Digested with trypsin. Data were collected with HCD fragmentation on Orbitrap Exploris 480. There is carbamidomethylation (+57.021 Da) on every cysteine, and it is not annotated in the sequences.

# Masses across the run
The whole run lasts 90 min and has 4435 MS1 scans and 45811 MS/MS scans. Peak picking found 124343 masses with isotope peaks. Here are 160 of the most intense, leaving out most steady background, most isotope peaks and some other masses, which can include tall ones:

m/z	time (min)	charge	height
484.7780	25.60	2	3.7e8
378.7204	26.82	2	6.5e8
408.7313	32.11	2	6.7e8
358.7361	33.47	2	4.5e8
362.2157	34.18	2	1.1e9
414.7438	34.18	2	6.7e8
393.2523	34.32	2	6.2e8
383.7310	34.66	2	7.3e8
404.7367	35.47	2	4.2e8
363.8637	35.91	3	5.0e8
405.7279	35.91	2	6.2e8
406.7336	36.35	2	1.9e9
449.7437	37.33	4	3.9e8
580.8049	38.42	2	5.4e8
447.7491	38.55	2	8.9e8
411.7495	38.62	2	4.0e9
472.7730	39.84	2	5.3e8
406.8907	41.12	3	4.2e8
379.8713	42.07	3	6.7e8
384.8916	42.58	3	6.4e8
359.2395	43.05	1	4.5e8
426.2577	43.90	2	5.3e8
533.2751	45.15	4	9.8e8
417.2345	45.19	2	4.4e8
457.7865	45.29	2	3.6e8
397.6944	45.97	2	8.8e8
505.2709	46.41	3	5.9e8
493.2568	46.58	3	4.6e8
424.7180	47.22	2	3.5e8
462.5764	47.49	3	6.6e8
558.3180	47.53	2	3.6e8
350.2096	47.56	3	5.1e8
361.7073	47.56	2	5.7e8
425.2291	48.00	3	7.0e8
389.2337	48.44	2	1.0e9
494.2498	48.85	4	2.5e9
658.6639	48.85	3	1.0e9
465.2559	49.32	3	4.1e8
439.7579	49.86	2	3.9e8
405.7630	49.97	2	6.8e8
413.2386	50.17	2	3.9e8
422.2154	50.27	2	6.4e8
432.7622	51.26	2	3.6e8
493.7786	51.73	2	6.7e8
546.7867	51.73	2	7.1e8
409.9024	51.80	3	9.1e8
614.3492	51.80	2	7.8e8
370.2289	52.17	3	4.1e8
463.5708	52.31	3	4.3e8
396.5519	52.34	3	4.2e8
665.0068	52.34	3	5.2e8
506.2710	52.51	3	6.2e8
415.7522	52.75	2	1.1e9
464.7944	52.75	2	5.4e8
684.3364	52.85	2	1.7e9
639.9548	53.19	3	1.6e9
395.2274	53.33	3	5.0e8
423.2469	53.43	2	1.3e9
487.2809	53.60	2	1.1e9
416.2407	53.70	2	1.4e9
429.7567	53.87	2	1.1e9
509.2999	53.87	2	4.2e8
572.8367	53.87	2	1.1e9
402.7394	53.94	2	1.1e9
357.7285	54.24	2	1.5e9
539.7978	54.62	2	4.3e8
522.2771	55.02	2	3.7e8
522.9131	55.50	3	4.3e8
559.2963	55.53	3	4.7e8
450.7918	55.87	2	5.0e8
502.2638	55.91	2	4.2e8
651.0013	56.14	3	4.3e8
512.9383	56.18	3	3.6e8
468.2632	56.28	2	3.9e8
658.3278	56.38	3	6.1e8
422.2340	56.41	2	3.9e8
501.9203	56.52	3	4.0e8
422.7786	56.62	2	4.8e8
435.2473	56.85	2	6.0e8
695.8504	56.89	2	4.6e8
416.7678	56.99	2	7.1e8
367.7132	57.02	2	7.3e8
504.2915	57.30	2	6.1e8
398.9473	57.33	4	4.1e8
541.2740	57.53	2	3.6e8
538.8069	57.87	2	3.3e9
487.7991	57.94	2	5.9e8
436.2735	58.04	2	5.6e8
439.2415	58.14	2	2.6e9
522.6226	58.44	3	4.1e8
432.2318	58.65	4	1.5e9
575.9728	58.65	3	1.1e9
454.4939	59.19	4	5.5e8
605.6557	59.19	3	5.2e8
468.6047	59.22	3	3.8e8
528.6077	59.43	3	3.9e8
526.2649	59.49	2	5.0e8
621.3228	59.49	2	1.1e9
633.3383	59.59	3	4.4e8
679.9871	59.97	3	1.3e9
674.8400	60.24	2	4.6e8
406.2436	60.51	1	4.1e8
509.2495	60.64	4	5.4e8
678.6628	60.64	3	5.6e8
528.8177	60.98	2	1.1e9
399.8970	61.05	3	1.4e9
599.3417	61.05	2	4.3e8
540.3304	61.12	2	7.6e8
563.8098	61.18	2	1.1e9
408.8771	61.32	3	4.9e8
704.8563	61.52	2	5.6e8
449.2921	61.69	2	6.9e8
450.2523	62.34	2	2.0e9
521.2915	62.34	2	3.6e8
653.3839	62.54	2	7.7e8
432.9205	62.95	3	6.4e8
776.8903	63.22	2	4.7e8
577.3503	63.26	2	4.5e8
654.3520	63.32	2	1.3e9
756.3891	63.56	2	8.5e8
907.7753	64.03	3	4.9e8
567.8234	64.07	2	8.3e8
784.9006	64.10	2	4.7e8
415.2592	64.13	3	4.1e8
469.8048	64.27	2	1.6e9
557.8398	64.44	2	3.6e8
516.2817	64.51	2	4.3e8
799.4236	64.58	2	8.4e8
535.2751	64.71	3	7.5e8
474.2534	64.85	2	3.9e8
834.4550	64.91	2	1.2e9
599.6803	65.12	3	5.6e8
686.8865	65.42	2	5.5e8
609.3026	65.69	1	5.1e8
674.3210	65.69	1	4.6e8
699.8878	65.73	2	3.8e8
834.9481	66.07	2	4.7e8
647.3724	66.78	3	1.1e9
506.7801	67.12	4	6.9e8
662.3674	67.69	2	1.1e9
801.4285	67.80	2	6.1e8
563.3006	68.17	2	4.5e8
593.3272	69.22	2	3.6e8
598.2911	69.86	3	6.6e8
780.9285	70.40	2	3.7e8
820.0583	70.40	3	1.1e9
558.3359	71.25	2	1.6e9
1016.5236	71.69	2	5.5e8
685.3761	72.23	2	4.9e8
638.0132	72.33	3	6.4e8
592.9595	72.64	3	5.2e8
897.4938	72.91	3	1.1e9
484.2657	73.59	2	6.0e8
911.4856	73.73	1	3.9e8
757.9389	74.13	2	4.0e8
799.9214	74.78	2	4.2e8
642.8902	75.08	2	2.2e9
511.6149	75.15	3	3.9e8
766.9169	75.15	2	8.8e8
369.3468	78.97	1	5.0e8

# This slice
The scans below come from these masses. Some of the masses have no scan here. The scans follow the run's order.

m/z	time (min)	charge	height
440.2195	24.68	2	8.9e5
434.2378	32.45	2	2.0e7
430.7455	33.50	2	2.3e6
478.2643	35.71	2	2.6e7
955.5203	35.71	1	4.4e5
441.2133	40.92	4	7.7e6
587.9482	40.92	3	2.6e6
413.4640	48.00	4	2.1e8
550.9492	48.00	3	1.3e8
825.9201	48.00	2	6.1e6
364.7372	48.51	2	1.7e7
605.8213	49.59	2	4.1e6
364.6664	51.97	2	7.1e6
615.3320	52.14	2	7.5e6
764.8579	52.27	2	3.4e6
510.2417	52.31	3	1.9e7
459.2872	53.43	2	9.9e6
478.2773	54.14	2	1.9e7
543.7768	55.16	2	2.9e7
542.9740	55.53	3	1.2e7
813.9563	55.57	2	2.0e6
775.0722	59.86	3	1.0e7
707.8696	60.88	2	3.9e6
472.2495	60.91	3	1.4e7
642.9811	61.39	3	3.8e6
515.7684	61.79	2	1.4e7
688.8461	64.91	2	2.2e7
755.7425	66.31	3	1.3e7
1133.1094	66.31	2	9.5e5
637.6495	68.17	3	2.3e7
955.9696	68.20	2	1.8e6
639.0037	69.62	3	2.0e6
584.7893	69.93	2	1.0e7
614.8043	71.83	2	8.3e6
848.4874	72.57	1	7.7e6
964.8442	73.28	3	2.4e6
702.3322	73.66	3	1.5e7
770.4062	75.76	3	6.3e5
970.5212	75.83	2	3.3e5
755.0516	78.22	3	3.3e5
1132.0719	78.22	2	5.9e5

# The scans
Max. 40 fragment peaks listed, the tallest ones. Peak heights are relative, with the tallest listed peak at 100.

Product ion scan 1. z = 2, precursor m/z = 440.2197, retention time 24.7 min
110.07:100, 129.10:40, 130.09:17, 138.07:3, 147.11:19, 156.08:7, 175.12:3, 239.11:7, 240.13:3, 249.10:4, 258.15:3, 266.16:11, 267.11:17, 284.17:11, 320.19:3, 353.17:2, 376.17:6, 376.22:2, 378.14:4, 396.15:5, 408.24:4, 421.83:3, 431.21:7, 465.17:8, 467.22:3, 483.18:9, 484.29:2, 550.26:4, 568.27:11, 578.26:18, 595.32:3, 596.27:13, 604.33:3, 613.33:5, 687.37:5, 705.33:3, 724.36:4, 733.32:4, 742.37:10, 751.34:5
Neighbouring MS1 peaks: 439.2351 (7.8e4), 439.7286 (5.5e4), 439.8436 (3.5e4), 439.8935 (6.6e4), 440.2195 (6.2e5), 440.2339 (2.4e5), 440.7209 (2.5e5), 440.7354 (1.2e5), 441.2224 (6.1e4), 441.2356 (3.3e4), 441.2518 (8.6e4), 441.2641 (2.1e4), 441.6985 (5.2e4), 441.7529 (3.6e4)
Fragment assignments: y1+ 147.11, y2+ 284.17, y4+ 484.29, y5+ 613.33, y6+ 742.37, b2+ 267.11, b3+ 396.15, b4+ 483.18, b5+ 596.27, b6+ 733.32, y1-H2O+ 129.10, y1-NH3+ 130.09, y2-H2O+ 266.16, y5-H2O+ 595.32, y6-H2O+ 724.36, b2-H2O+ 249.10, b3-H2O+ 378.14, b4-H2O+ 465.17, b5-H2O+ 578.26, a2+ 239.11, a5+ 568.27, a6+ 705.33, p-H2O++ 431.21, ESIH internal 467.22, immonium H 110.07
Rank 1: HEESIHK
Confidence: 99%

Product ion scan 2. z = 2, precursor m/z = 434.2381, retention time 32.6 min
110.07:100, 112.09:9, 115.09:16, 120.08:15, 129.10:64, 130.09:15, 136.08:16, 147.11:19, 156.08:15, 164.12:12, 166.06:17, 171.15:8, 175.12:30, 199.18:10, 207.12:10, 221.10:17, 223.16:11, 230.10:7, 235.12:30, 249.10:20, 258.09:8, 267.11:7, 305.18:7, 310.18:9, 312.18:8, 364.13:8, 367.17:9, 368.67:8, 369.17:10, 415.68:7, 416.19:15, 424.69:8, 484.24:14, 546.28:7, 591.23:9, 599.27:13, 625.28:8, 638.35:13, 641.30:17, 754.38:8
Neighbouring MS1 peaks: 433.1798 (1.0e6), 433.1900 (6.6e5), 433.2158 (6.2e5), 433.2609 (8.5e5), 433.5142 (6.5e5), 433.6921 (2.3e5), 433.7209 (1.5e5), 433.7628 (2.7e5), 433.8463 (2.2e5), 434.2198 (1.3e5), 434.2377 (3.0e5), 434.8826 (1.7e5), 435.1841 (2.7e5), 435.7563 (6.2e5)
Fragment assignments: y1+ 175.12, y2+ 312.18, y5+ 641.30, y6+ 754.38, a2+ 199.18, immonium H 110.07, immonium R-NH3 112.09
Rank 1: ILEAEHR
Confidence: 95%

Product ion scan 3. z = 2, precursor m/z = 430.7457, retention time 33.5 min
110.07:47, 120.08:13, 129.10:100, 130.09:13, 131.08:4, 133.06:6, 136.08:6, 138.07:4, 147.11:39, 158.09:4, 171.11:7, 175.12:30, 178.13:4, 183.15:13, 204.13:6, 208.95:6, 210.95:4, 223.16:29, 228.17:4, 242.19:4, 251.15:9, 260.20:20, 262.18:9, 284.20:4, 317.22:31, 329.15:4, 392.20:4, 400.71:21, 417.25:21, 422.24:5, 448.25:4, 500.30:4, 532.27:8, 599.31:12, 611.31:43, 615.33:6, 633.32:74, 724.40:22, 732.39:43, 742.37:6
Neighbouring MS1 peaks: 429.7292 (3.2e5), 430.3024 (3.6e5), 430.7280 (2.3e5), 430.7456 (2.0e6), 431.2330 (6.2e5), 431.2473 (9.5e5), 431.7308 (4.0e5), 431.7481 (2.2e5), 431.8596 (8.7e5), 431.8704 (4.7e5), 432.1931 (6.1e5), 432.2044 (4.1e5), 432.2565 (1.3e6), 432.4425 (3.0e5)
Fragment assignments: y1+ 175.12, y3+ 417.25, y4+ 532.27, y5+ 633.32, y6+ 732.39, b2+ 228.17, y1-NH3+ 158.09, p-NH3++ 422.24
Rank 1: KVTDLER
Confidence: 90%

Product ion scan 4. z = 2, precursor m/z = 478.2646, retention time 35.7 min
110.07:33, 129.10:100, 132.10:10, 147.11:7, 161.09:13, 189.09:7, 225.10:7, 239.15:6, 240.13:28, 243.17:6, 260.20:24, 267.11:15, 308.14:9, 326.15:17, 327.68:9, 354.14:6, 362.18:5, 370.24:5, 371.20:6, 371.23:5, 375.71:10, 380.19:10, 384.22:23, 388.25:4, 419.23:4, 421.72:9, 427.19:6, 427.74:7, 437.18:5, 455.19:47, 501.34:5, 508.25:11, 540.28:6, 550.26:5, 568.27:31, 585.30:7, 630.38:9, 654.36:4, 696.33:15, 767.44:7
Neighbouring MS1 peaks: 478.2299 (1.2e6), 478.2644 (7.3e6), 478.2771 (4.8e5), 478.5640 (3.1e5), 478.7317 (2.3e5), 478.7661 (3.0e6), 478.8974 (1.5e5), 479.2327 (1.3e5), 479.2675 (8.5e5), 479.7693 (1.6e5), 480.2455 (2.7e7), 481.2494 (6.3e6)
Fragment assignments: y1+ 132.10, y2+ 260.20, y3+ 388.25, y4+ 501.34, y5+ 630.38, y6+ 767.44, y6++ 384.22, y7++ 427.74, b2+ 189.09, b3+ 326.15, b4+ 455.19, b5+ 568.27, b6+ 696.33, y2-NH3+ 243.17, y3-H2O+ 370.24, y3-NH3+ 371.23, y6-NH3++ 375.71, y7-NH3++ 419.23, b3-H2O+ 308.14, b4-H2O+ 437.18, b5-H2O+ 550.26, a2+ 161.09, a4+ 427.19, a5+ 540.28, SH internal 225.10, HE internal 267.11, SHE internal 354.14, HEI-H2O internal 362.18, HEI internal 380.19, HEIQ internal 508.25, immonium H 110.07
Rank 1: TSHEIQKI
Confidence: 99%

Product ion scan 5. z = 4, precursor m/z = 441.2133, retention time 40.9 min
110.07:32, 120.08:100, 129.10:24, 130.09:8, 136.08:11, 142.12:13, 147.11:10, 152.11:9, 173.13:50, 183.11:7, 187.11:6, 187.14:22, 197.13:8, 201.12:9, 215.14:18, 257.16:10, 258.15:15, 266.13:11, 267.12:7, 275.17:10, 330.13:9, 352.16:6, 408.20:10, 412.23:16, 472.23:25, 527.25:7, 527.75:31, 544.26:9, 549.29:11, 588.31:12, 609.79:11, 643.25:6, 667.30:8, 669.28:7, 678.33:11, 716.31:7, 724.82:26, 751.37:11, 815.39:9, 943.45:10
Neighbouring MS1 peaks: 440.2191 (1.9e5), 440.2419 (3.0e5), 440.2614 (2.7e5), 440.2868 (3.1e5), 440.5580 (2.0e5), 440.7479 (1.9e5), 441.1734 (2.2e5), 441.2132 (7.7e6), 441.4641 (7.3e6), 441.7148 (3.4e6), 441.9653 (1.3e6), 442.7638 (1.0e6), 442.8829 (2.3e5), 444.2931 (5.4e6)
Fragment assignments: y1+ 147.11, y2+ 275.17, y3+ 412.23, y4+ 549.29, y5+ 678.33, y6+ 815.39, y6++ 408.20, y8+ 943.45, y8++ 472.23, y10++ 609.79, y11++ 667.30, y12++ 724.82, b2+ 215.14, b5+ 544.26, y1-H2O+ 129.10, y1-NH3+ 130.09, y2-H2O+ 257.16, y2-NH3+ 258.15, y9-H2O++ 527.25, y9-NH3++ 527.75, y12-NH3++ 716.31, b2-H2O+ 197.13, a2+ 187.14, TV-CO internal 173.13, TV-H2O internal 183.11, TV internal 201.12, HQ internal 266.13, VDD internal 330.13, immonium H 110.07, immonium F 120.08
Rank 1: LTVDDFQGAHEHHQK
Confidence: 99%

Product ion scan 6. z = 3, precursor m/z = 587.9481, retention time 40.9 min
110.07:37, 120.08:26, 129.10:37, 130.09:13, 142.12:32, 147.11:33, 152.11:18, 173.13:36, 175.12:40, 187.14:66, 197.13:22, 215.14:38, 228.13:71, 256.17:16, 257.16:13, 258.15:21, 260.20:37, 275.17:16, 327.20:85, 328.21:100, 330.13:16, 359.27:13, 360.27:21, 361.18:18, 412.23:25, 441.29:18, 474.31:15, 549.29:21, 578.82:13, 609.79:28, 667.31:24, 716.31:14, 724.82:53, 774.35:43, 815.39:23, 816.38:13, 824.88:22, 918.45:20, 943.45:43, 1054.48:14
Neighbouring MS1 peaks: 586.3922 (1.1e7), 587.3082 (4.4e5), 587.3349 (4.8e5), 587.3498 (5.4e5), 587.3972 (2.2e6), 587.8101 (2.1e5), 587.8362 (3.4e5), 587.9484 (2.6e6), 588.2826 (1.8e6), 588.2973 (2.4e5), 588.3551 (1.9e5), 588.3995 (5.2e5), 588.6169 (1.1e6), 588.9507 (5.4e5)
The same neutral mass as scan 5, in a different charge state and at about the same time. Shared peaks include that scan's y2+, y3+, y4+, y6+, y8+, y10++, y11++ and y12++.
Fragment assignments: y1+ 147.11, y2+ 275.17, y3+ 412.23, y4+ 549.29, y6+ 815.39, y8+ 943.45, y10++ 609.79, y11++ 667.31, y12++ 724.82, y13++ 774.35, y14++ 824.88, b2+ 215.14, y1-H2O+ 129.10, y1-NH3+ 130.09, y2-H2O+ 257.16, y2-NH3+ 258.15, y9-NH3+ 1054.48, y12-NH3++ 716.31, b2-H2O+ 197.13, a2+ 187.14, VDD internal 330.13, immonium H 110.07, immonium F 120.08
Rank 1: LTVDDFQGAHEHHQK
Confidence: 99%

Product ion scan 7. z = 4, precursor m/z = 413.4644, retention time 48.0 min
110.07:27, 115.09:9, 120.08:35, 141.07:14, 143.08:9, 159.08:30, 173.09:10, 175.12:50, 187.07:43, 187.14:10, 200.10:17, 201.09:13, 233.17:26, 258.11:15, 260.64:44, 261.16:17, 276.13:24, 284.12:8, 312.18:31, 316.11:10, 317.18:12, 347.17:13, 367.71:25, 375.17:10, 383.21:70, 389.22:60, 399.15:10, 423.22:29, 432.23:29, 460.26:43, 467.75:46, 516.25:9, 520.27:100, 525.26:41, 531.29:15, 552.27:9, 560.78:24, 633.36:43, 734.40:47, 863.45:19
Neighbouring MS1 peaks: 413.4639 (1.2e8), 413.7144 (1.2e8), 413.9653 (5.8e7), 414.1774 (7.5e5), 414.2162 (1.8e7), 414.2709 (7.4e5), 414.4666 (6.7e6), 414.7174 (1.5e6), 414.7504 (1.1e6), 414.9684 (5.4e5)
Fragment assignments: y1+ 175.12, y2+ 312.18, y3+ 383.21, y4+ 520.27, y4++ 260.64, y5+ 633.36, y5++ 317.18, y6+ 734.40, y6++ 367.71, y7+ 863.45, y7++ 432.23, y8++ 467.75, y9++ 525.26, y10++ 560.78, b2+ 261.16, b3+ 389.22, b4+ 460.26, b5+ 531.29, y7-H2O++ 423.22, y9-H2O++ 516.25, a2+ 233.17, AA-CO internal 115.09, AA internal 143.08, AD-CO internal 159.08, AE-CO internal 173.09, AD internal 187.07, QA internal 200.10, AE internal 201.09, AAD internal 258.11, FQ internal 276.13, DAE internal 316.11, FQA internal 347.17, immonium H 110.07, immonium F 120.08
Rank 1: LFQAAADAETLHAHR
Confidence: 99%

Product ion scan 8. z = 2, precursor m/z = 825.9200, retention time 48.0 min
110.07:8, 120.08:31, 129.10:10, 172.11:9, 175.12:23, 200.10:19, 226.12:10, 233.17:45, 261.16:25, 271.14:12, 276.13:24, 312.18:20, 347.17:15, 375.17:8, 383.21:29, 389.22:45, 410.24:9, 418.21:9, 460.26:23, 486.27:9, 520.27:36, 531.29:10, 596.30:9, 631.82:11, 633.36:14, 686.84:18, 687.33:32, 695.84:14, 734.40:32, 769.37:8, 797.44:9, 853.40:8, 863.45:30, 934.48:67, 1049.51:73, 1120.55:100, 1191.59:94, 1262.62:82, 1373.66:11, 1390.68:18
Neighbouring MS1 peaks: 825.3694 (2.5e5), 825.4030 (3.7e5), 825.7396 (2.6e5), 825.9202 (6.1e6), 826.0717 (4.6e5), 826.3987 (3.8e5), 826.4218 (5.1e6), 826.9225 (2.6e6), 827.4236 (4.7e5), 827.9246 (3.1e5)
Same neutral mass as scan 7, in a different charge state and at about the same time. Shared peaks include that scan's b5+, y1+, y2+, y3+, y4+, y5+, y6+ and y7+.
Fragment assignments: y1+ 175.12, y2+ 312.18, y3+ 383.21, y4+ 520.27, y5+ 633.36, y6+ 734.40, y7+ 863.45, y8+ 934.48, y9+ 1049.51, y10+ 1120.55, y11+ 1191.59, y11++ 596.30, y12+ 1262.62, y12++ 631.82, y13+ 1390.68, y13++ 695.84, y14++ 769.37, b2+ 261.16, b3+ 389.22, b4+ 460.26, b5+ 531.29, y13-NH3+ 1373.66, y13-H2O++ 686.84, y13-NH3++ 687.33, a2+ 233.17, QA-CO internal 172.11, QA internal 200.10, QAA internal 271.14, FQ internal 276.13, FQA internal 347.17, FQAA internal 418.21, immonium H 110.07, immonium F 120.08
Rank 1: LFQAAADAETLHAHR
Confidence: 99%

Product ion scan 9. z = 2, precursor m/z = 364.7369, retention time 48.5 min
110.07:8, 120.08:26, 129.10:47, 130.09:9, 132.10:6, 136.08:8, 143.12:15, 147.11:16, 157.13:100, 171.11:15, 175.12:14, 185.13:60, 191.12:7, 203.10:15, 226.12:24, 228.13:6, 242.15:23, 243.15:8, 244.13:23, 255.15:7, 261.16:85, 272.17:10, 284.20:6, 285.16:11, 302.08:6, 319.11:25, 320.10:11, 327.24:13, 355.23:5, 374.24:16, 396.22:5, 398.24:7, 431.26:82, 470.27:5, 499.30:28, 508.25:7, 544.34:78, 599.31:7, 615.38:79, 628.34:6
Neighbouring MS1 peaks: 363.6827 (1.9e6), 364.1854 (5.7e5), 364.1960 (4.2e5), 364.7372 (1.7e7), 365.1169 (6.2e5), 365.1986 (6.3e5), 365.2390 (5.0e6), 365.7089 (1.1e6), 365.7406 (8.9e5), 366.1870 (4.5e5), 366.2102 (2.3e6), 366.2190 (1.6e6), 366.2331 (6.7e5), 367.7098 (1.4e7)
Fragment assignments: y1+ 147.11, y2+ 261.16, y3+ 374.24, y4+ 431.26, y5+ 544.34, y6+ 615.38, b2+ 185.13, b4+ 355.23, y1-H2O+ 129.10, y1-NH3+ 130.09, y2-H2O+ 243.15, y2-NH3+ 244.13, a2+ 157.13, a4+ 327.24, IG-CO internal 143.12, IG internal 171.11, IN internal 228.13, AIG internal 242.15, IGI internal 284.20, GIN internal 285.16, IGIN internal 398.24
Rank 1: IAIGINK
Confidence: 99%

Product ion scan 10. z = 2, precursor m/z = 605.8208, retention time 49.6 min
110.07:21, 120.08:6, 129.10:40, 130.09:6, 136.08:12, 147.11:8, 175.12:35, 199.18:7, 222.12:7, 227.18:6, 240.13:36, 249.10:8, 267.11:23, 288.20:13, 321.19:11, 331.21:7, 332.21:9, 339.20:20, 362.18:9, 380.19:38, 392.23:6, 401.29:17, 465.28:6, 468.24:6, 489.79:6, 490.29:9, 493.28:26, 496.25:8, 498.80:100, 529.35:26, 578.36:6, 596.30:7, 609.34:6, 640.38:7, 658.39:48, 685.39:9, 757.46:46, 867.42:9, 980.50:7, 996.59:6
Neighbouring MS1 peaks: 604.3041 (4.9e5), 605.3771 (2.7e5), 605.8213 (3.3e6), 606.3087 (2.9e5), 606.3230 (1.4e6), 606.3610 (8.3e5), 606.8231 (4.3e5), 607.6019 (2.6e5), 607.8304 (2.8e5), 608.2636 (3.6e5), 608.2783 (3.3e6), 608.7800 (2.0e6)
Fragment assignments: nothing assigned
Rank 1: no reliable match

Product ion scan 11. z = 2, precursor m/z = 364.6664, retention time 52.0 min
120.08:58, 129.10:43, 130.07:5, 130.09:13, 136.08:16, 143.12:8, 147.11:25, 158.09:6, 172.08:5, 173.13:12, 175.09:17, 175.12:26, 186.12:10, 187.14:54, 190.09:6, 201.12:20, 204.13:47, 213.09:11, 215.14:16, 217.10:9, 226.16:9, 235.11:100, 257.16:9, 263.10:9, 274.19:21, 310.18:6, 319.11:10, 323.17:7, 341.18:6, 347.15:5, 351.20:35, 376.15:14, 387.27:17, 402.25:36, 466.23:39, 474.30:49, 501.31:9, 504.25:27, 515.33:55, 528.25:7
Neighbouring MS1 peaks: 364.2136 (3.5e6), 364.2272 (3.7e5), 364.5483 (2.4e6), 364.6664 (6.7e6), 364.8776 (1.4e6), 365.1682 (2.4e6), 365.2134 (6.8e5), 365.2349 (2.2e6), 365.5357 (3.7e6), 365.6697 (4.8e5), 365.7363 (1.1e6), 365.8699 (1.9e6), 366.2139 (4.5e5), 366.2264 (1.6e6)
Fragment assignments: nothing assigned
Rank 1: no reliable match

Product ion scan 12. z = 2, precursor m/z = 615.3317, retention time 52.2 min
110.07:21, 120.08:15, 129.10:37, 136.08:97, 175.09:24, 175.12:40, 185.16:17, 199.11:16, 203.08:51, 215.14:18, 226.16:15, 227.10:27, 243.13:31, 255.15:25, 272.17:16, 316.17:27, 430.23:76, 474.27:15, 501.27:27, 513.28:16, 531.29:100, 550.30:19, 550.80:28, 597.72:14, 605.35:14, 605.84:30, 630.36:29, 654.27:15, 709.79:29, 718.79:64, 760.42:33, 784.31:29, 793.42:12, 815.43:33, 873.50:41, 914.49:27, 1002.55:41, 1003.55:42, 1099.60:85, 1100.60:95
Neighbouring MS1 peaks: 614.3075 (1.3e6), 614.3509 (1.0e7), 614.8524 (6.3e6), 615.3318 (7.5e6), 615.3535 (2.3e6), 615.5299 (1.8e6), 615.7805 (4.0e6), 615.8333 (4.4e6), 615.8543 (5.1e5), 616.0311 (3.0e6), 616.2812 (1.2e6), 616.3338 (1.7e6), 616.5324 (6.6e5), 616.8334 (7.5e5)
Fragment assignments: y4+ 430.23, y5+ 501.27, y8+ 815.43, y9+ 914.49, b2+ 203.08, b3+ 316.17, y1-H2O+ 129.10, a2+ 175.09
Rank 1: MAIVNTVAPGEK
Confidence: 90%

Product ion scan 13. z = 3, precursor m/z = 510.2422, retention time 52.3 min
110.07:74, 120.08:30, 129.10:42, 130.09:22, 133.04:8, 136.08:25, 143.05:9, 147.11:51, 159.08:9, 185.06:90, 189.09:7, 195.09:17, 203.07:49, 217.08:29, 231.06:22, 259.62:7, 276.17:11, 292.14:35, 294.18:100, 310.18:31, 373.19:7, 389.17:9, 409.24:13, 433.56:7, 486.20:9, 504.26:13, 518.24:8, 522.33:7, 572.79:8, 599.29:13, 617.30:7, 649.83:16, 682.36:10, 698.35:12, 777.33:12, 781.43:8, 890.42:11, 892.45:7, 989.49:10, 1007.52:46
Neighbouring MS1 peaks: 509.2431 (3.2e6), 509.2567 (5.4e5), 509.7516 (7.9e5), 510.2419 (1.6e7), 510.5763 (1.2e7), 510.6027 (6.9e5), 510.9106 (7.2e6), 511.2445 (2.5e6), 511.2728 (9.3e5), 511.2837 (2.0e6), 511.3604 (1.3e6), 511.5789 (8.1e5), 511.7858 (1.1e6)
Fragment assignments: y1+ 147.11, y2+ 310.18, y3+ 409.24, y4+ 522.33, y5+ 682.36, y6+ 781.43, y8+ 1007.52, y8++ 504.26, y9++ 572.79, y11++ 649.83, y11+++ 433.56, b2+ 231.06, y1-H2O+ 129.10, y1-NH3+ 130.09, y7-H2O+ 892.45, a2+ 203.07, GH internal 195.09, PGH internal 292.14, VCI internal 373.19, PEVC internal 486.20, PGHPE internal 518.24, PEVCI internal 599.29, PGHPEV internal 617.30, PEVCIV internal 698.35, immonium H 110.07, immonium C(cam) 133.04, immonium Y 136.08
Rank 1: DDPGHPEVCIVYK
Confidence: 99%

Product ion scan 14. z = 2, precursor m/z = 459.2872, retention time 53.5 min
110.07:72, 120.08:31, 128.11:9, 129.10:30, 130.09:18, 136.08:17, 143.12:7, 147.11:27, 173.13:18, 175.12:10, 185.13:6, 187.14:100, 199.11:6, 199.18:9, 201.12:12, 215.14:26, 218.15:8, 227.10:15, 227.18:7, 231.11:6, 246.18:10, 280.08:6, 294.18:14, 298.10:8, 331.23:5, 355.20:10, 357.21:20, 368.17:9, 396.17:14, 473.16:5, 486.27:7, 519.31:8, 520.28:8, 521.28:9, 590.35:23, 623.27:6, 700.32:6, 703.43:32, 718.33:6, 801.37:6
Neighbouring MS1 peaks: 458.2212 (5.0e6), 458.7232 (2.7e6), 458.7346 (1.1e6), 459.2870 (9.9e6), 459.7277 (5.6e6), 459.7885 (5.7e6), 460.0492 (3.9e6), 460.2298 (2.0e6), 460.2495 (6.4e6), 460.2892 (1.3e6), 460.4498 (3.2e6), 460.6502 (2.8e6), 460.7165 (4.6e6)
Fragment assignments: y1+ 147.11, y2+ 218.15, y3+ 331.23, y5+ 519.31, y6+ 590.35, y7+ 703.43, b2+ 215.14, y1-H2O+ 129.10, y1-NH3+ 130.09, y2-NH3+ 201.12, a2+ 187.14, LA internal 185.13, LL-CO internal 199.18, LL internal 227.18
Rank 1: TLLASTLAK
Confidence: 99%

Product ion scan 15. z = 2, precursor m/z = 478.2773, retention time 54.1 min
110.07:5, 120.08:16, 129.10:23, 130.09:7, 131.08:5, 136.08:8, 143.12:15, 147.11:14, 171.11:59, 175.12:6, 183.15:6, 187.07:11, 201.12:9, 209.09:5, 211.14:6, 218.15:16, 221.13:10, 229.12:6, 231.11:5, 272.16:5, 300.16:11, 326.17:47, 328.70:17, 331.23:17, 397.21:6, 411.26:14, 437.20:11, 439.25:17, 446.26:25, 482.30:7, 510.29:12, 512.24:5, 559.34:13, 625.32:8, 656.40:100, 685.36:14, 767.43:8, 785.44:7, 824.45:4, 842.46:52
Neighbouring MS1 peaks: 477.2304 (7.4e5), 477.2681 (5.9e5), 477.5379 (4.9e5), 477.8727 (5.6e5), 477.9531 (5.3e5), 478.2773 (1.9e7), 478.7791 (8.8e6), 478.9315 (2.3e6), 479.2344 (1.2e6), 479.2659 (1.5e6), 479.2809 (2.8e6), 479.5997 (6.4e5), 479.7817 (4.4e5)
Fragment assignments: y1+ 147.11, y2+ 218.15, y3+ 331.23, y4+ 446.26, y5+ 559.34, y6+ 656.40, y6++ 328.70, y7+ 785.44, y8+ 842.46, b2+ 171.11, b3+ 300.16, b4+ 397.21, b5+ 510.29, b6+ 625.32, y1-H2O+ 129.10, y1-NH3+ 130.09, y2-NH3+ 201.12, y7-H2O+ 767.43, y8-H2O+ 824.45, a2+ 143.12, a3+ 272.16, a5+ 482.30, PL-CO internal 183.15, GE internal 187.07, PL internal 211.14, LD internal 229.12, PLD internal 326.17, PLDI internal 439.25
Rank 1: LGEPLDIAK
Confidence: 99%

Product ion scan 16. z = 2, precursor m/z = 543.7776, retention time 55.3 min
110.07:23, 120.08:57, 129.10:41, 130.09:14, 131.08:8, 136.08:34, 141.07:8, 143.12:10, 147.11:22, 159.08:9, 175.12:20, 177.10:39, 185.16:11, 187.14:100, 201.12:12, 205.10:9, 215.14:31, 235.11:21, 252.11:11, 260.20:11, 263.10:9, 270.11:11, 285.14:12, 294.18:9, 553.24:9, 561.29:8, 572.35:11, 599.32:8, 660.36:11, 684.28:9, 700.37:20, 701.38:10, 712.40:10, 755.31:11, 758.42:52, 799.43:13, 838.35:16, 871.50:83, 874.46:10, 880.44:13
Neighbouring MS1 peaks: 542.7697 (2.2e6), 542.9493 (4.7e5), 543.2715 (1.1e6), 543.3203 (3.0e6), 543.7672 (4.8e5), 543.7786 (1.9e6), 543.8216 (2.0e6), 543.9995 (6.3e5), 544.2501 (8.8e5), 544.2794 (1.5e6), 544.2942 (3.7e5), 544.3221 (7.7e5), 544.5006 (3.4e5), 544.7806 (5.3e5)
Fragment assignments: y1+ 147.11, y2+ 294.18, y5+ 599.32, y6+ 700.37, y7+ 799.43, b2+ 159.08, y1-H2O+ 129.10, y1-NH3+ 130.09, b2-H2O+ 141.07, b3-H2O+ 270.11, a2+ 131.08, immonium F 120.08
Rank 1: ASEVTTGFFK
Confidence: 99%

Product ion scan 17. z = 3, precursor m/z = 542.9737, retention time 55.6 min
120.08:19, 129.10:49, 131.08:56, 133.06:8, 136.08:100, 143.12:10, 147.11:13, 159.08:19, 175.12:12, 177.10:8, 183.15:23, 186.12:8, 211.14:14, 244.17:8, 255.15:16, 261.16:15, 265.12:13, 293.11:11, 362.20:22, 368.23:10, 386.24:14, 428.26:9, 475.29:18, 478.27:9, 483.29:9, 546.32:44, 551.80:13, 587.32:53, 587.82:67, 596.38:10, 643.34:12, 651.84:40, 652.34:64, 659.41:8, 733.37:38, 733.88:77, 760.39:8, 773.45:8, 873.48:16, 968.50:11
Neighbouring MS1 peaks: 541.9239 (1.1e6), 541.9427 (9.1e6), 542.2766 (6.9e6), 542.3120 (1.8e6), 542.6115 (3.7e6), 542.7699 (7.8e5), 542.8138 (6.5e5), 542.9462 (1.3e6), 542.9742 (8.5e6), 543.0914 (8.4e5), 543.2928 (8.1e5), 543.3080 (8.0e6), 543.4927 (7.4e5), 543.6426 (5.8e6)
Fragment assignments: y1+ 147.11, y2+ 261.16, y2++ 131.08, y3+ 362.20, y4+ 475.29, y5+ 546.32, y6+ 659.41, y7+ 773.45, b4+ 386.24, b5+ 483.29, b6+ 596.38, b9+ 968.50, y1-H2O+ 129.10, b3-H2O+ 255.15, b4-H2O+ 368.23
Rank 1: GSKLPLEENIALTNK
Confidence: 99%

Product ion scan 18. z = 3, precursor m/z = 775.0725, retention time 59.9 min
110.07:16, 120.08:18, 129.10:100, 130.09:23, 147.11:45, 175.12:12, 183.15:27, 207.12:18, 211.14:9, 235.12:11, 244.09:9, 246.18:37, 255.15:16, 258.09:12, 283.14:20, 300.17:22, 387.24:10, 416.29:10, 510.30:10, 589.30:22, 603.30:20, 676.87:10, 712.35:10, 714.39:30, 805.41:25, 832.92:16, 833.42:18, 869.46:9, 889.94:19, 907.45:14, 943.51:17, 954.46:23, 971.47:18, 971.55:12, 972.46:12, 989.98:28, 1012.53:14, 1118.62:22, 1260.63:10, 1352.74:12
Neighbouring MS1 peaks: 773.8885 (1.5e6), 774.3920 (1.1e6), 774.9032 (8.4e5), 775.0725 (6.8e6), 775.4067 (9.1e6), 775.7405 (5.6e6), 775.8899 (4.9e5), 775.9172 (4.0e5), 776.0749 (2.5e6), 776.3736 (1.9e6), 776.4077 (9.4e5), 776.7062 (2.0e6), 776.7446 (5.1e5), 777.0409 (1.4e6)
Fragment assignments: y1+ 147.11, y2+ 246.18, y4+ 416.29, y9+ 971.55, y10+ 1118.62, y12+ 1352.74, y12++ 676.87, y14++ 805.41, y16++ 907.45, y18++ 1012.53, b3+ 300.17, b5+ 510.30, b7+ 714.39, b9+ 971.47, b11++ 603.30, b13++ 712.35, b15++ 832.92, b16++ 889.94, b17++ 954.46, b18++ 989.98, y1-H2O+ 129.10, y1-NH3+ 130.09, b3-NH3+ 283.14, PI-CO internal 183.15, PH-CO internal 207.12, PI internal 211.14, PH internal 235.12, NE internal 244.09, PC internal 258.09, immonium H 110.07, immonium F 120.08, b15++ M+1 833.42
Rank 1: KGNPIGFPCPHFAQINEAVVK
Confidence: 99%

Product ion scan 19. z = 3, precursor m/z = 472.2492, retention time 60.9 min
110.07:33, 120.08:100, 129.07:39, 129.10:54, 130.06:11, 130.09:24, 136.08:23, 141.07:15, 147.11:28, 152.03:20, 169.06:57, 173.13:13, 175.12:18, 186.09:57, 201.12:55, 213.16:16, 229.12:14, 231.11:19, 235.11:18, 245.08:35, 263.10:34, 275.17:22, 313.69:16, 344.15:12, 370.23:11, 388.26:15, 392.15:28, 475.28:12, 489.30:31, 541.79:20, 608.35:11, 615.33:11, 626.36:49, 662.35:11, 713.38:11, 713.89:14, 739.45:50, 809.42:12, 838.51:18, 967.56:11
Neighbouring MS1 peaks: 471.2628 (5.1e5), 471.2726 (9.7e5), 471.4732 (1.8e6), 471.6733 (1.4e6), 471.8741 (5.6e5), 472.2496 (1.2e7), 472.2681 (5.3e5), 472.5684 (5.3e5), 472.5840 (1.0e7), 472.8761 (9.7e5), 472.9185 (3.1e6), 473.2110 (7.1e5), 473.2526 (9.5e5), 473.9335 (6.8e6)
Fragment assignments: y1+ 147.11, y3+ 275.17, y4+ 388.26, y5+ 489.30, y6+ 626.36, y6++ 313.69, y7+ 739.45, y7++ 370.23, y8+ 838.51, y9+ 967.56, y10++ 541.79, y11++ 615.33, b2+ 186.09, y1-H2O+ 129.10, y1-NH3+ 130.09, y2-NH3+ 201.12, y6-H2O+ 608.35, y9-H2O++ 475.28, b2-NH3+ 169.06, GA internal 129.07, VL internal 213.16, EV internal 229.12, FD-CO internal 235.11, DE internal 245.08, FD internal 263.10, DEV internal 344.15, FDE internal 392.15, immonium H 110.07, immonium F 120.08
Rank 1: GQFDEVLHTIGAK
Confidence: 99%

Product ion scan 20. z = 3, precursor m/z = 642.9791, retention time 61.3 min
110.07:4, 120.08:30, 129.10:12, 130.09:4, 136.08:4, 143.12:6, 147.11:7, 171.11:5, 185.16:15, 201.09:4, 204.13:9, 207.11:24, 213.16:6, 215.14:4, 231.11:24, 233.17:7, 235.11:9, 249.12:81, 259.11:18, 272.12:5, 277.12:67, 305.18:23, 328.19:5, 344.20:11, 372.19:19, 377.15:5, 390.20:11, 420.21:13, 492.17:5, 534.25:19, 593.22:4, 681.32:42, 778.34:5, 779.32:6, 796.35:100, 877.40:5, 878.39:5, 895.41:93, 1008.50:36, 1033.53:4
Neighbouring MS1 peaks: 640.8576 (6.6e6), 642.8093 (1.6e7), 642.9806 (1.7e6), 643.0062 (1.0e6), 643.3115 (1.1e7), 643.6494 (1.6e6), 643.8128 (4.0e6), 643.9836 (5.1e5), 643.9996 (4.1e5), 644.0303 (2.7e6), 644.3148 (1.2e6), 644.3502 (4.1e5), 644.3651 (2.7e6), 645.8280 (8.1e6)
Fragment assignments: y1+ 147.11, y9+ 1033.53, b2+ 235.11, y1-H2O+ 129.10, y1-NH3+ 130.09, a2+ 207.11, immonium H 110.07, immonium F 120.08, immonium Y 136.08
Rank 1: SFAEALQM(+15.99)GTEVYHSLK
Confidence: 60%
Likely co-fragmented peptide: EFIVDFNDTGK, 2+, precursor 642.81. Ions: y2+ 204.13, b2+ 277.12, y3+ 305.18, b3+ 390.20, y4+ 420.21, y5+ 534.25, y6+ 681.32, y7+ 796.35, y8+ 895.41, y9+ 1008.50

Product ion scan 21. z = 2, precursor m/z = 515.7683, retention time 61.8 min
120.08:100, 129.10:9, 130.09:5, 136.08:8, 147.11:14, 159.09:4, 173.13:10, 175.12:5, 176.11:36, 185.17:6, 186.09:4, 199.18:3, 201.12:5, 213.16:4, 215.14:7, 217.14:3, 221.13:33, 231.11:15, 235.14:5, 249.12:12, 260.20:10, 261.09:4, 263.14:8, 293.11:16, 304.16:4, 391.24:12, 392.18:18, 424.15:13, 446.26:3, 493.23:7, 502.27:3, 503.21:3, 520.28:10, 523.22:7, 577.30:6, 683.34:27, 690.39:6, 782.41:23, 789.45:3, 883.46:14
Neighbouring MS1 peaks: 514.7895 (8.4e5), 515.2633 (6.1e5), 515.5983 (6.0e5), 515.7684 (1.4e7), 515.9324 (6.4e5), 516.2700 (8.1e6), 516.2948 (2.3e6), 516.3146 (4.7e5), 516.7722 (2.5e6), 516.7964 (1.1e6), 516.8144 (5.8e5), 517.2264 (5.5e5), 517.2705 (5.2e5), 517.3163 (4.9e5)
Fragment assignments: y1+ 147.11, y2+ 260.20, y3+ 391.24, y4+ 520.28, y5+ 683.34, y6+ 782.41, y7+ 883.46, b2+ 249.12, y1-H2O+ 129.10, y1-NH3+ 130.09, y4-H2O+ 502.27, b2-H2O+ 231.11, a2+ 221.13, TV-CO internal 173.13, TV internal 201.12, VY-CO internal 235.14, EM internal 261.09, VY internal 263.14, YE internal 293.11, VYE internal 392.18, YEM internal 424.15, TVYE internal 493.23, VYEM internal 523.22, immonium F 120.08, immonium Y 136.08
Rank 1: FTVYEMIK
Confidence: 99%

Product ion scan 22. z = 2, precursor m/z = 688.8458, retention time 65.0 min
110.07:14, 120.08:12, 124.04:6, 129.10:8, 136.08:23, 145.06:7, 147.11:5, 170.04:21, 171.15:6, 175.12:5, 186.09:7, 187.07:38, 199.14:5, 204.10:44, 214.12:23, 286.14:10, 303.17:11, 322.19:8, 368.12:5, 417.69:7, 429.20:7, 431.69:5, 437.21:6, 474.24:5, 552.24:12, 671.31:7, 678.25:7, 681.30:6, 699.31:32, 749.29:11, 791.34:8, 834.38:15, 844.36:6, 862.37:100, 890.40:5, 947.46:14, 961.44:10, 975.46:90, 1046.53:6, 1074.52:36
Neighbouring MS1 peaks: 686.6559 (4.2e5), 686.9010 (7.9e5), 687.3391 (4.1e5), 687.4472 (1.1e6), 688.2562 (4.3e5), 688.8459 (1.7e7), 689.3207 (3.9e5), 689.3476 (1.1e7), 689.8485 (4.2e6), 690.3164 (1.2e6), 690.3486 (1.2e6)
Fragment assignments: y2+ 204.10, y3+ 303.17, b3+ 322.19, b4+ 437.21, b5+ 552.24, b6+ 699.31, b7+ 862.37, b7++ 431.69, b8+ 975.46, b9+ 1074.52, y2-H2O+ 186.09, y2-NH3+ 187.07, y3-NH3+ 286.14, b6-H2O+ 681.30, b7-H2O+ 844.36, a6+ 671.31, a7+ 834.38, a8+ 947.46, a9+ 1046.53, VV-CO internal 171.15, VV internal 199.14, VN internal 214.12, HDD internal 368.12, immonium H 110.07, immonium F 120.08, immonium Y 136.08
Rank 1: LAHDDFYLVVNA
Confidence: 99%

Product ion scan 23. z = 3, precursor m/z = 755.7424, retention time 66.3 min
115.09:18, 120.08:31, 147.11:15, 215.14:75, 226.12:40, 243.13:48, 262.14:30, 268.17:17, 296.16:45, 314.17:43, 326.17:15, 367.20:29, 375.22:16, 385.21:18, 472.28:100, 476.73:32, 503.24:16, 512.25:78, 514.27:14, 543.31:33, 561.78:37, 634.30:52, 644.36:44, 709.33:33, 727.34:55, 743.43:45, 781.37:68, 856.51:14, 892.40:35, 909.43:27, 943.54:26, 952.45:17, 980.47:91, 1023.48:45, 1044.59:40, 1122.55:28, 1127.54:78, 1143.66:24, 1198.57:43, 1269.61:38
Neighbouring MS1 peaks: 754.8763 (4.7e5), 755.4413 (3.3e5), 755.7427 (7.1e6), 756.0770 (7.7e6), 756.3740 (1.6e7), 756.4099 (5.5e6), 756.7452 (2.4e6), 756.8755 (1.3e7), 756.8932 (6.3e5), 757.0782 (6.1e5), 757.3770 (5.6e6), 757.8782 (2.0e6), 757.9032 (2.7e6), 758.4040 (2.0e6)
Fragment assignments: y1+ 147.11, y2+ 262.14, y3+ 375.22, y4+ 472.28, y5+ 543.31, y6+ 644.36, y7+ 743.43, y8+ 856.51, y9+ 943.54, y10+ 1044.59, y11+ 1143.66, b8+ 727.34, b10+ 952.45, b10++ 476.73, b11+ 1023.48, b11++ 512.25, b12+ 1122.55, b12++ 561.78, y6-NH3++ 314.17, b8-H2O+ 709.33, b11-H2O++ 503.24, PQ internal 226.12, PLD internal 326.17
Rank 1: HTVGTGSSPQAVVTSLVTAPLDK
Confidence: 99%
Likely co-fragmented peptide: ELAAFAQFGSDLDK, 2+, precursor 756.37. Ions: b2+ 243.13, b4+ 385.21, y6+ 634.30, y7+ 781.37, y8+ 909.43, y9+ 980.47, y10+ 1127.54, y11+ 1198.57, y12+ 1269.61

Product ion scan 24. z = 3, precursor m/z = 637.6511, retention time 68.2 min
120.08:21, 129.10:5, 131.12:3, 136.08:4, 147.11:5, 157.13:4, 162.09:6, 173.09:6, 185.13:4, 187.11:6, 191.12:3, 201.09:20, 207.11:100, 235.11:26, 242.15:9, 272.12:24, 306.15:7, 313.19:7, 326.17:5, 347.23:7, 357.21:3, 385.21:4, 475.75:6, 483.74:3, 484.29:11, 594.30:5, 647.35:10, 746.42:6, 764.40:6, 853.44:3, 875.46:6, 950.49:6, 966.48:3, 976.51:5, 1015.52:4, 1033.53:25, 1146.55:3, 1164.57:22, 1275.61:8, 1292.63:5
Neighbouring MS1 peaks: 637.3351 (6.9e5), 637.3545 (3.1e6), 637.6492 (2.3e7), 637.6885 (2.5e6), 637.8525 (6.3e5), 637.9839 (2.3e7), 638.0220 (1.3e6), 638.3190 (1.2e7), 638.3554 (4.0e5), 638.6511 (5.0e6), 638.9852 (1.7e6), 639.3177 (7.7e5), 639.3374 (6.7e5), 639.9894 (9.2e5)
Fragment assignments: y1+ 147.11, y3+ 347.23, y4+ 484.29, y5+ 647.35, y6+ 746.42, y7+ 875.46, y8+ 976.51, y9+ 1033.53, y10+ 1164.57, y11+ 1292.63, b2+ 235.11, b3+ 306.15, y1-H2O+ 129.10, y9-H2O+ 1015.52, y10-H2O+ 1146.55, y11-NH3+ 1275.61, a2+ 207.11, AL-CO internal 157.13, AE-CO internal 173.09, AL internal 185.13, AE internal 201.09, LQ internal 242.15, AEA internal 272.12, ALQ internal 313.19, AEAL internal 385.21, immonium F 120.08, immonium Y 136.08
Rank 1: SFAEALQMGTEVYHSLK
Confidence: 99%

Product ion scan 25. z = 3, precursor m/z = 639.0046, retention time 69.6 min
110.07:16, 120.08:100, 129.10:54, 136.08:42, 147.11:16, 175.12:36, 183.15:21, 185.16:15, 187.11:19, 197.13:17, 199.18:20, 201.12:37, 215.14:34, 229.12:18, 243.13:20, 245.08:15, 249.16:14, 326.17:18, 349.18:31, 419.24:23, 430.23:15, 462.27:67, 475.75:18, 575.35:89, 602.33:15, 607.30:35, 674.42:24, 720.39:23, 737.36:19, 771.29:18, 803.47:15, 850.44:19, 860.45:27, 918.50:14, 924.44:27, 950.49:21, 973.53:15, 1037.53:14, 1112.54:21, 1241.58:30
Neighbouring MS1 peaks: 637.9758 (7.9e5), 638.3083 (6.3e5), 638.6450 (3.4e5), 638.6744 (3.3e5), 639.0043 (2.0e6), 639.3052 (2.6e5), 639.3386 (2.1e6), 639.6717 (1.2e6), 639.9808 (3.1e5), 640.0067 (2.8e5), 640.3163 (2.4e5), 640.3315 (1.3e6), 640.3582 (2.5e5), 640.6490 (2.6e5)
Fragment assignments: y1+ 175.12, y3+ 349.18, y4+ 462.27, y5+ 575.35, y6+ 674.42, y7+ 803.47, y8+ 918.50, b2+ 229.12, b7+ 737.36, b8+ 850.44, b10+ 1112.54, b11+ 1241.58, a2+ 201.12, DE internal 245.08, immonium H 110.07, immonium F 120.08
Rank 1: DLINHGSIFDEVIISSR
Confidence: 99%

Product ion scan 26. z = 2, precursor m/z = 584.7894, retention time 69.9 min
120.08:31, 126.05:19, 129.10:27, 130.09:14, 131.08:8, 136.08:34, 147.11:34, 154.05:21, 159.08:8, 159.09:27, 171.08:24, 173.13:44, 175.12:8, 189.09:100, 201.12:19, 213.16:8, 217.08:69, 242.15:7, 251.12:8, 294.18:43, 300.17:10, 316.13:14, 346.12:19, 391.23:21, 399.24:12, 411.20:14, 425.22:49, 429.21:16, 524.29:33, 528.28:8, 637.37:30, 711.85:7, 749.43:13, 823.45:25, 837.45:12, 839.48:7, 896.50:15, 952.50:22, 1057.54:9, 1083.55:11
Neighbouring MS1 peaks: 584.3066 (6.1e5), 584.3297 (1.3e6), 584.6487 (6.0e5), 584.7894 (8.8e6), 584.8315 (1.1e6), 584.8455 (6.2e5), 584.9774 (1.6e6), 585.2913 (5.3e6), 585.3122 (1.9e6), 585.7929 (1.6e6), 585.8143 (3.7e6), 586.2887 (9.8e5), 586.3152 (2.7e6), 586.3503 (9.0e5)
Fragment assignments: y1+ 147.11, y2+ 294.18, y3+ 425.22, y4+ 524.29, y5+ 637.37, y6+ 823.45, y7+ 952.50, b2+ 217.08, b3+ 346.12, y1-H2O+ 129.10, y1-NH3+ 130.09, a2+ 189.09, LV internal 213.16, WL internal 300.17, EW internal 316.13, WLV internal 399.24, EWL-H2O internal 411.20, EWL internal 429.21, EWLV internal 528.28, immonium F 120.08, immonium W 159.09
Rank 1: SEEWLVMFK
Confidence: 99%

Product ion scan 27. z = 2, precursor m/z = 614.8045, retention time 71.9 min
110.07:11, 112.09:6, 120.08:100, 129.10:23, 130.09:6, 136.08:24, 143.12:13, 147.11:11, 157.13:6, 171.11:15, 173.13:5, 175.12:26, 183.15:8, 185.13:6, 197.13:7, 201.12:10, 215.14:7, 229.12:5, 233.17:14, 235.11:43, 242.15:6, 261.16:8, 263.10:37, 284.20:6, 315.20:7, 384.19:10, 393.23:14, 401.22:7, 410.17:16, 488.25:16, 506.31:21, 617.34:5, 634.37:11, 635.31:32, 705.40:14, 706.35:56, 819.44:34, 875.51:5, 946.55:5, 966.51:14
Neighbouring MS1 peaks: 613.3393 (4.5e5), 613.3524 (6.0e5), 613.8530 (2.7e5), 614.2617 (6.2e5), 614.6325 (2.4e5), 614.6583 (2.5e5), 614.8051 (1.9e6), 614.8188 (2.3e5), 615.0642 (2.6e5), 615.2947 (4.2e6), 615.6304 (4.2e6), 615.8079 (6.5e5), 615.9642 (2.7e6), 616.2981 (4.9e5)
Fragment assignments: y1+ 175.12, y3+ 401.22, y4+ 488.25, y5+ 635.31, y6+ 706.35, y7+ 819.44, y8+ 966.51, b2+ 263.10, b3+ 410.17, y3-NH3+ 384.19, a2+ 235.11, LA-CO internal 157.13, LA internal 185.13, FL-CO internal 233.17, FL internal 261.16, immonium R-NH3 112.09, immonium F 120.08
Rank 1: DFFLAFSPER
Confidence: 99%

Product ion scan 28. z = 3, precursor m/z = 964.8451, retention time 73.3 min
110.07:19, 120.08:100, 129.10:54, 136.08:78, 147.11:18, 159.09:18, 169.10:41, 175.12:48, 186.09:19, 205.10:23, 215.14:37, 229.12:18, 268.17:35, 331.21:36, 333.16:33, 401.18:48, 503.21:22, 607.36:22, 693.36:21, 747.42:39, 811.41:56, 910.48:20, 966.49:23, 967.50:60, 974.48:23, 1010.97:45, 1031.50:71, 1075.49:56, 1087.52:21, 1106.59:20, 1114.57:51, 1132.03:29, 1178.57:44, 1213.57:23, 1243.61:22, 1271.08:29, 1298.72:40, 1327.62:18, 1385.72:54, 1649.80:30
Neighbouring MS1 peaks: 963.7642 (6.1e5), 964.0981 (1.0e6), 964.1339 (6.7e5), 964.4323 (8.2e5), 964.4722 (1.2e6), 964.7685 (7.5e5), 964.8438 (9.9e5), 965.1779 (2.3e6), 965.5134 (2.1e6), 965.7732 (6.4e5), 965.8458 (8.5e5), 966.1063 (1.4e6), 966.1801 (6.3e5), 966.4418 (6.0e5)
Fragment assignments: y1+ 175.12, y9+ 1106.59, y14+ 1649.80, b2+ 205.10, VPA internal 268.17, immonium F 120.08, immonium Y 136.08
Rank 1: FGVPAVVAINKFPTDTEAELNYVLER
Confidence: 60%

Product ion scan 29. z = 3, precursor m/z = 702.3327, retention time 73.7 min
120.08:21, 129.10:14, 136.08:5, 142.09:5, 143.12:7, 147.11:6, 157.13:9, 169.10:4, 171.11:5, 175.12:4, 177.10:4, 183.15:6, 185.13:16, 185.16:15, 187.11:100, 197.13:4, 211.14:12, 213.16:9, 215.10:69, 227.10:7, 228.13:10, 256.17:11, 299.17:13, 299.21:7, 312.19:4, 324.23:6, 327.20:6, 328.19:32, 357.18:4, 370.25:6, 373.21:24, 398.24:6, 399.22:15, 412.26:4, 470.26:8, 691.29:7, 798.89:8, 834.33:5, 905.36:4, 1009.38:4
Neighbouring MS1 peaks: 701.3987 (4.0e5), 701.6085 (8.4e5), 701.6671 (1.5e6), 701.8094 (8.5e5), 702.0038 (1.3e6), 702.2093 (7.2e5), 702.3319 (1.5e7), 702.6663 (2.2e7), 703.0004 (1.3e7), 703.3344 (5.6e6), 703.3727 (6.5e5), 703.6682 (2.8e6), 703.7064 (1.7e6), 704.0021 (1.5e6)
Fragment assignments: nothing assigned
Rank 1: no peptide assigned

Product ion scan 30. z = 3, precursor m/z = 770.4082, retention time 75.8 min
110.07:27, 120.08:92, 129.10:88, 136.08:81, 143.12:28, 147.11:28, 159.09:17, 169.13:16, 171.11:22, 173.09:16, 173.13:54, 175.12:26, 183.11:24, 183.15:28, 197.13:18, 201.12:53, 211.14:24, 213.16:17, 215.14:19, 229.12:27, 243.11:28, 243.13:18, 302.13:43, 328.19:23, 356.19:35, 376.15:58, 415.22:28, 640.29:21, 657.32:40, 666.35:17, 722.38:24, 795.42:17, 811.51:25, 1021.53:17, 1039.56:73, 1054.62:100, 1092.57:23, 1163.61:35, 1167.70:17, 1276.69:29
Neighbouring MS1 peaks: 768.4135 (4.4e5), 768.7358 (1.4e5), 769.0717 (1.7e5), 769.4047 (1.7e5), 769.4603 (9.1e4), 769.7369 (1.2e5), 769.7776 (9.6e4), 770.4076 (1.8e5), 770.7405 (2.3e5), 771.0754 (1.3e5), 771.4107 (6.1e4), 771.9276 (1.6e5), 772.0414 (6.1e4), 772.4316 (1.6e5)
Fragment assignments: y1+ 147.11, y6+ 722.38, y9+ 1021.53, y10+ 1092.57, y11+ 1163.61, y12+ 1276.69, b2+ 201.12, y1-H2O+ 129.10, b2-H2O+ 183.11, a2+ 173.13, TAE internal 302.13, immonium F 120.08, immonium Y 136.08
Rank 1: VTAEDVYAAILAADAIGENFKK
Confidence: 90%

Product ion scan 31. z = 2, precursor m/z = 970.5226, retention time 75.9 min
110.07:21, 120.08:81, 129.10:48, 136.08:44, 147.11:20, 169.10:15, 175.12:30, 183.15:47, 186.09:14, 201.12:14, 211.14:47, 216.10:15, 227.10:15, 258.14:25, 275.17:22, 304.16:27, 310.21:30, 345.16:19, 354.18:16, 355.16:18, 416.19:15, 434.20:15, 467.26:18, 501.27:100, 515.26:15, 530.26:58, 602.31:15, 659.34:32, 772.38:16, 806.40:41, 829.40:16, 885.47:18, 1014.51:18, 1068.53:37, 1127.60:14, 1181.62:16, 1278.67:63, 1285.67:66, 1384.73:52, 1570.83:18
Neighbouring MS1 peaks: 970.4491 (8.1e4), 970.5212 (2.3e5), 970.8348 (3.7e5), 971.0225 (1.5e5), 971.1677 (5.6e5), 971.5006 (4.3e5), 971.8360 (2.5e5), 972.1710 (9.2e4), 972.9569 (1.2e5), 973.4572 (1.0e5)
Fragment assignments: y1+ 175.12, y2+ 304.16, y4+ 530.26, y6+ 772.38, y7+ 885.47, y8+ 1014.51, y9+ 1127.60, y11+ 1285.67, y12+ 1384.73, y14+ 1570.83, b3+ 186.09, ASV internal 258.14
Rank 1: GGALASVVGTLELLEPEER
Confidence: 99%
Likely co-fragmented peptide: GASFAVAFMAHTGIGTLPIVYFGTPEQK, 3+, precursor 970.83. Ions: y1+ 147.11, b3+ 216.10, y2+ 275.17, b5+ 434.20, y4+ 501.27, y5+ 602.31, y6+ 659.34, y7+ 806.40, y9+ 1068.53, y10+ 1181.62, y11+ 1278.67

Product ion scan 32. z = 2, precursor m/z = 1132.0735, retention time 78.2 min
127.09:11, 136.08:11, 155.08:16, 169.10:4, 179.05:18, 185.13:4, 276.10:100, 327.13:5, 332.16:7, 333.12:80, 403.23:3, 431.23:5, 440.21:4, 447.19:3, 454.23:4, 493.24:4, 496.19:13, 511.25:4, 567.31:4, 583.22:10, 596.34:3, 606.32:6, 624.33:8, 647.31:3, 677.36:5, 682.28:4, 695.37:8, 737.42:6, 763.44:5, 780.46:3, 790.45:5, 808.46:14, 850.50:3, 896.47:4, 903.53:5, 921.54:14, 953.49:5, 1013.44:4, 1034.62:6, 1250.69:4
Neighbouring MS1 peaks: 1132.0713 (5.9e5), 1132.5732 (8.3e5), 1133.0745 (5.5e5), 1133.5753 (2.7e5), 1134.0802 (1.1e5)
Fragment assignments: y1+ 179.05, y2+ 276.10, y3+ 333.12, y4+ 496.19, y5+ 583.22, y6+ 682.28, y9+ 1013.44, b2+ 185.13, b7+ 624.33, b8+ 695.37, b9+ 808.46, b10+ 921.54, b11+ 1034.62, b13+ 1250.69, b7-H2O+ 606.32, b8-H2O+ 677.36, b9-H2O+ 790.45, b10-H2O+ 903.53, a7+ 596.34, a9+ 780.46, GP-CO internal 127.09, GP internal 155.08, PA internal 169.10, GPGD internal 327.13, PAY internal 332.16, PAYV internal 431.23, DPAY internal 447.19, PGDAL internal 454.23, PGDALL internal 567.31, immonium Y 136.08
Rank 1: ALLGPGDALLLTDPAYVSYGPC
Confidence: 99%

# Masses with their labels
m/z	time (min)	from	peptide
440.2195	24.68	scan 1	HEESIHK
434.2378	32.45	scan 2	ILEAEHR
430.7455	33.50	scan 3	KVTDLER
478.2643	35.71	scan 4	TSHEIQKI
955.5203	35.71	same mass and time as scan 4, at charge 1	TSHEIQKI
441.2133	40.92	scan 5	LTVDDFQGAHEHHQK
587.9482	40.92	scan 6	LTVDDFQGAHEHHQK
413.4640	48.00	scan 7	LFQAAADAETLHAHR
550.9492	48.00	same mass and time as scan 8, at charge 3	LFQAAADAETLHAHR
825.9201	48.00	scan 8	LFQAAADAETLHAHR
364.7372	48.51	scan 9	IAIGINK
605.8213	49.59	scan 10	unlabelled
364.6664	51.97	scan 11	unlabelled
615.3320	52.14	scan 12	MAIVNTVAPGEK
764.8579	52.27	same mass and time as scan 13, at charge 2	DDPGHPEVCIVYK
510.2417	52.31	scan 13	DDPGHPEVCIVYK
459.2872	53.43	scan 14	TLLASTLAK
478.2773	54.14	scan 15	LGEPLDIAK
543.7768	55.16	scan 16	ASEVTTGFFK
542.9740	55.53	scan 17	GSKLPLEENIALTNK
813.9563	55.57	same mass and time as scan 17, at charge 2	GSKLPLEENIALTNK
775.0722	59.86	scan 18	KGNPIGFPCPHFAQINEAVVK
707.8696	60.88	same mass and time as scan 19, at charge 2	GQFDEVLHTIGAK
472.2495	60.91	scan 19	GQFDEVLHTIGAK
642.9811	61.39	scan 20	SFAEALQM(+15.99)GTEVYHSLK (uncertain)
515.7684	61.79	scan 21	FTVYEMIK
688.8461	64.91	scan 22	LAHDDFYLVVNA
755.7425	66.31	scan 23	HTVGTGSSPQAVVTSLVTAPLDK
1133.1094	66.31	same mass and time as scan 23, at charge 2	HTVGTGSSPQAVVTSLVTAPLDK
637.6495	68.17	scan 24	SFAEALQMGTEVYHSLK
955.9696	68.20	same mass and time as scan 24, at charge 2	SFAEALQMGTEVYHSLK
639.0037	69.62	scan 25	DLINHGSIFDEVIISSR
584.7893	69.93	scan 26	SEEWLVMFK
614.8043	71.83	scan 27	DFFLAFSPER
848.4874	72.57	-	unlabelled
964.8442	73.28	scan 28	FGVPAVVAINKFPTDTEAELNYVLER (uncertain)
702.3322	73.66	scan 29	unlabelled
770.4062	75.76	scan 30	VTAEDVYAAILAADAIGENFKK
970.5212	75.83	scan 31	GGALASVVGTLELLEPEER
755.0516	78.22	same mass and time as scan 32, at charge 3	ALLGPGDALLLTDPAYVSYGPC
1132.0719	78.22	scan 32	ALLGPGDALLLTDPAYVSYGPC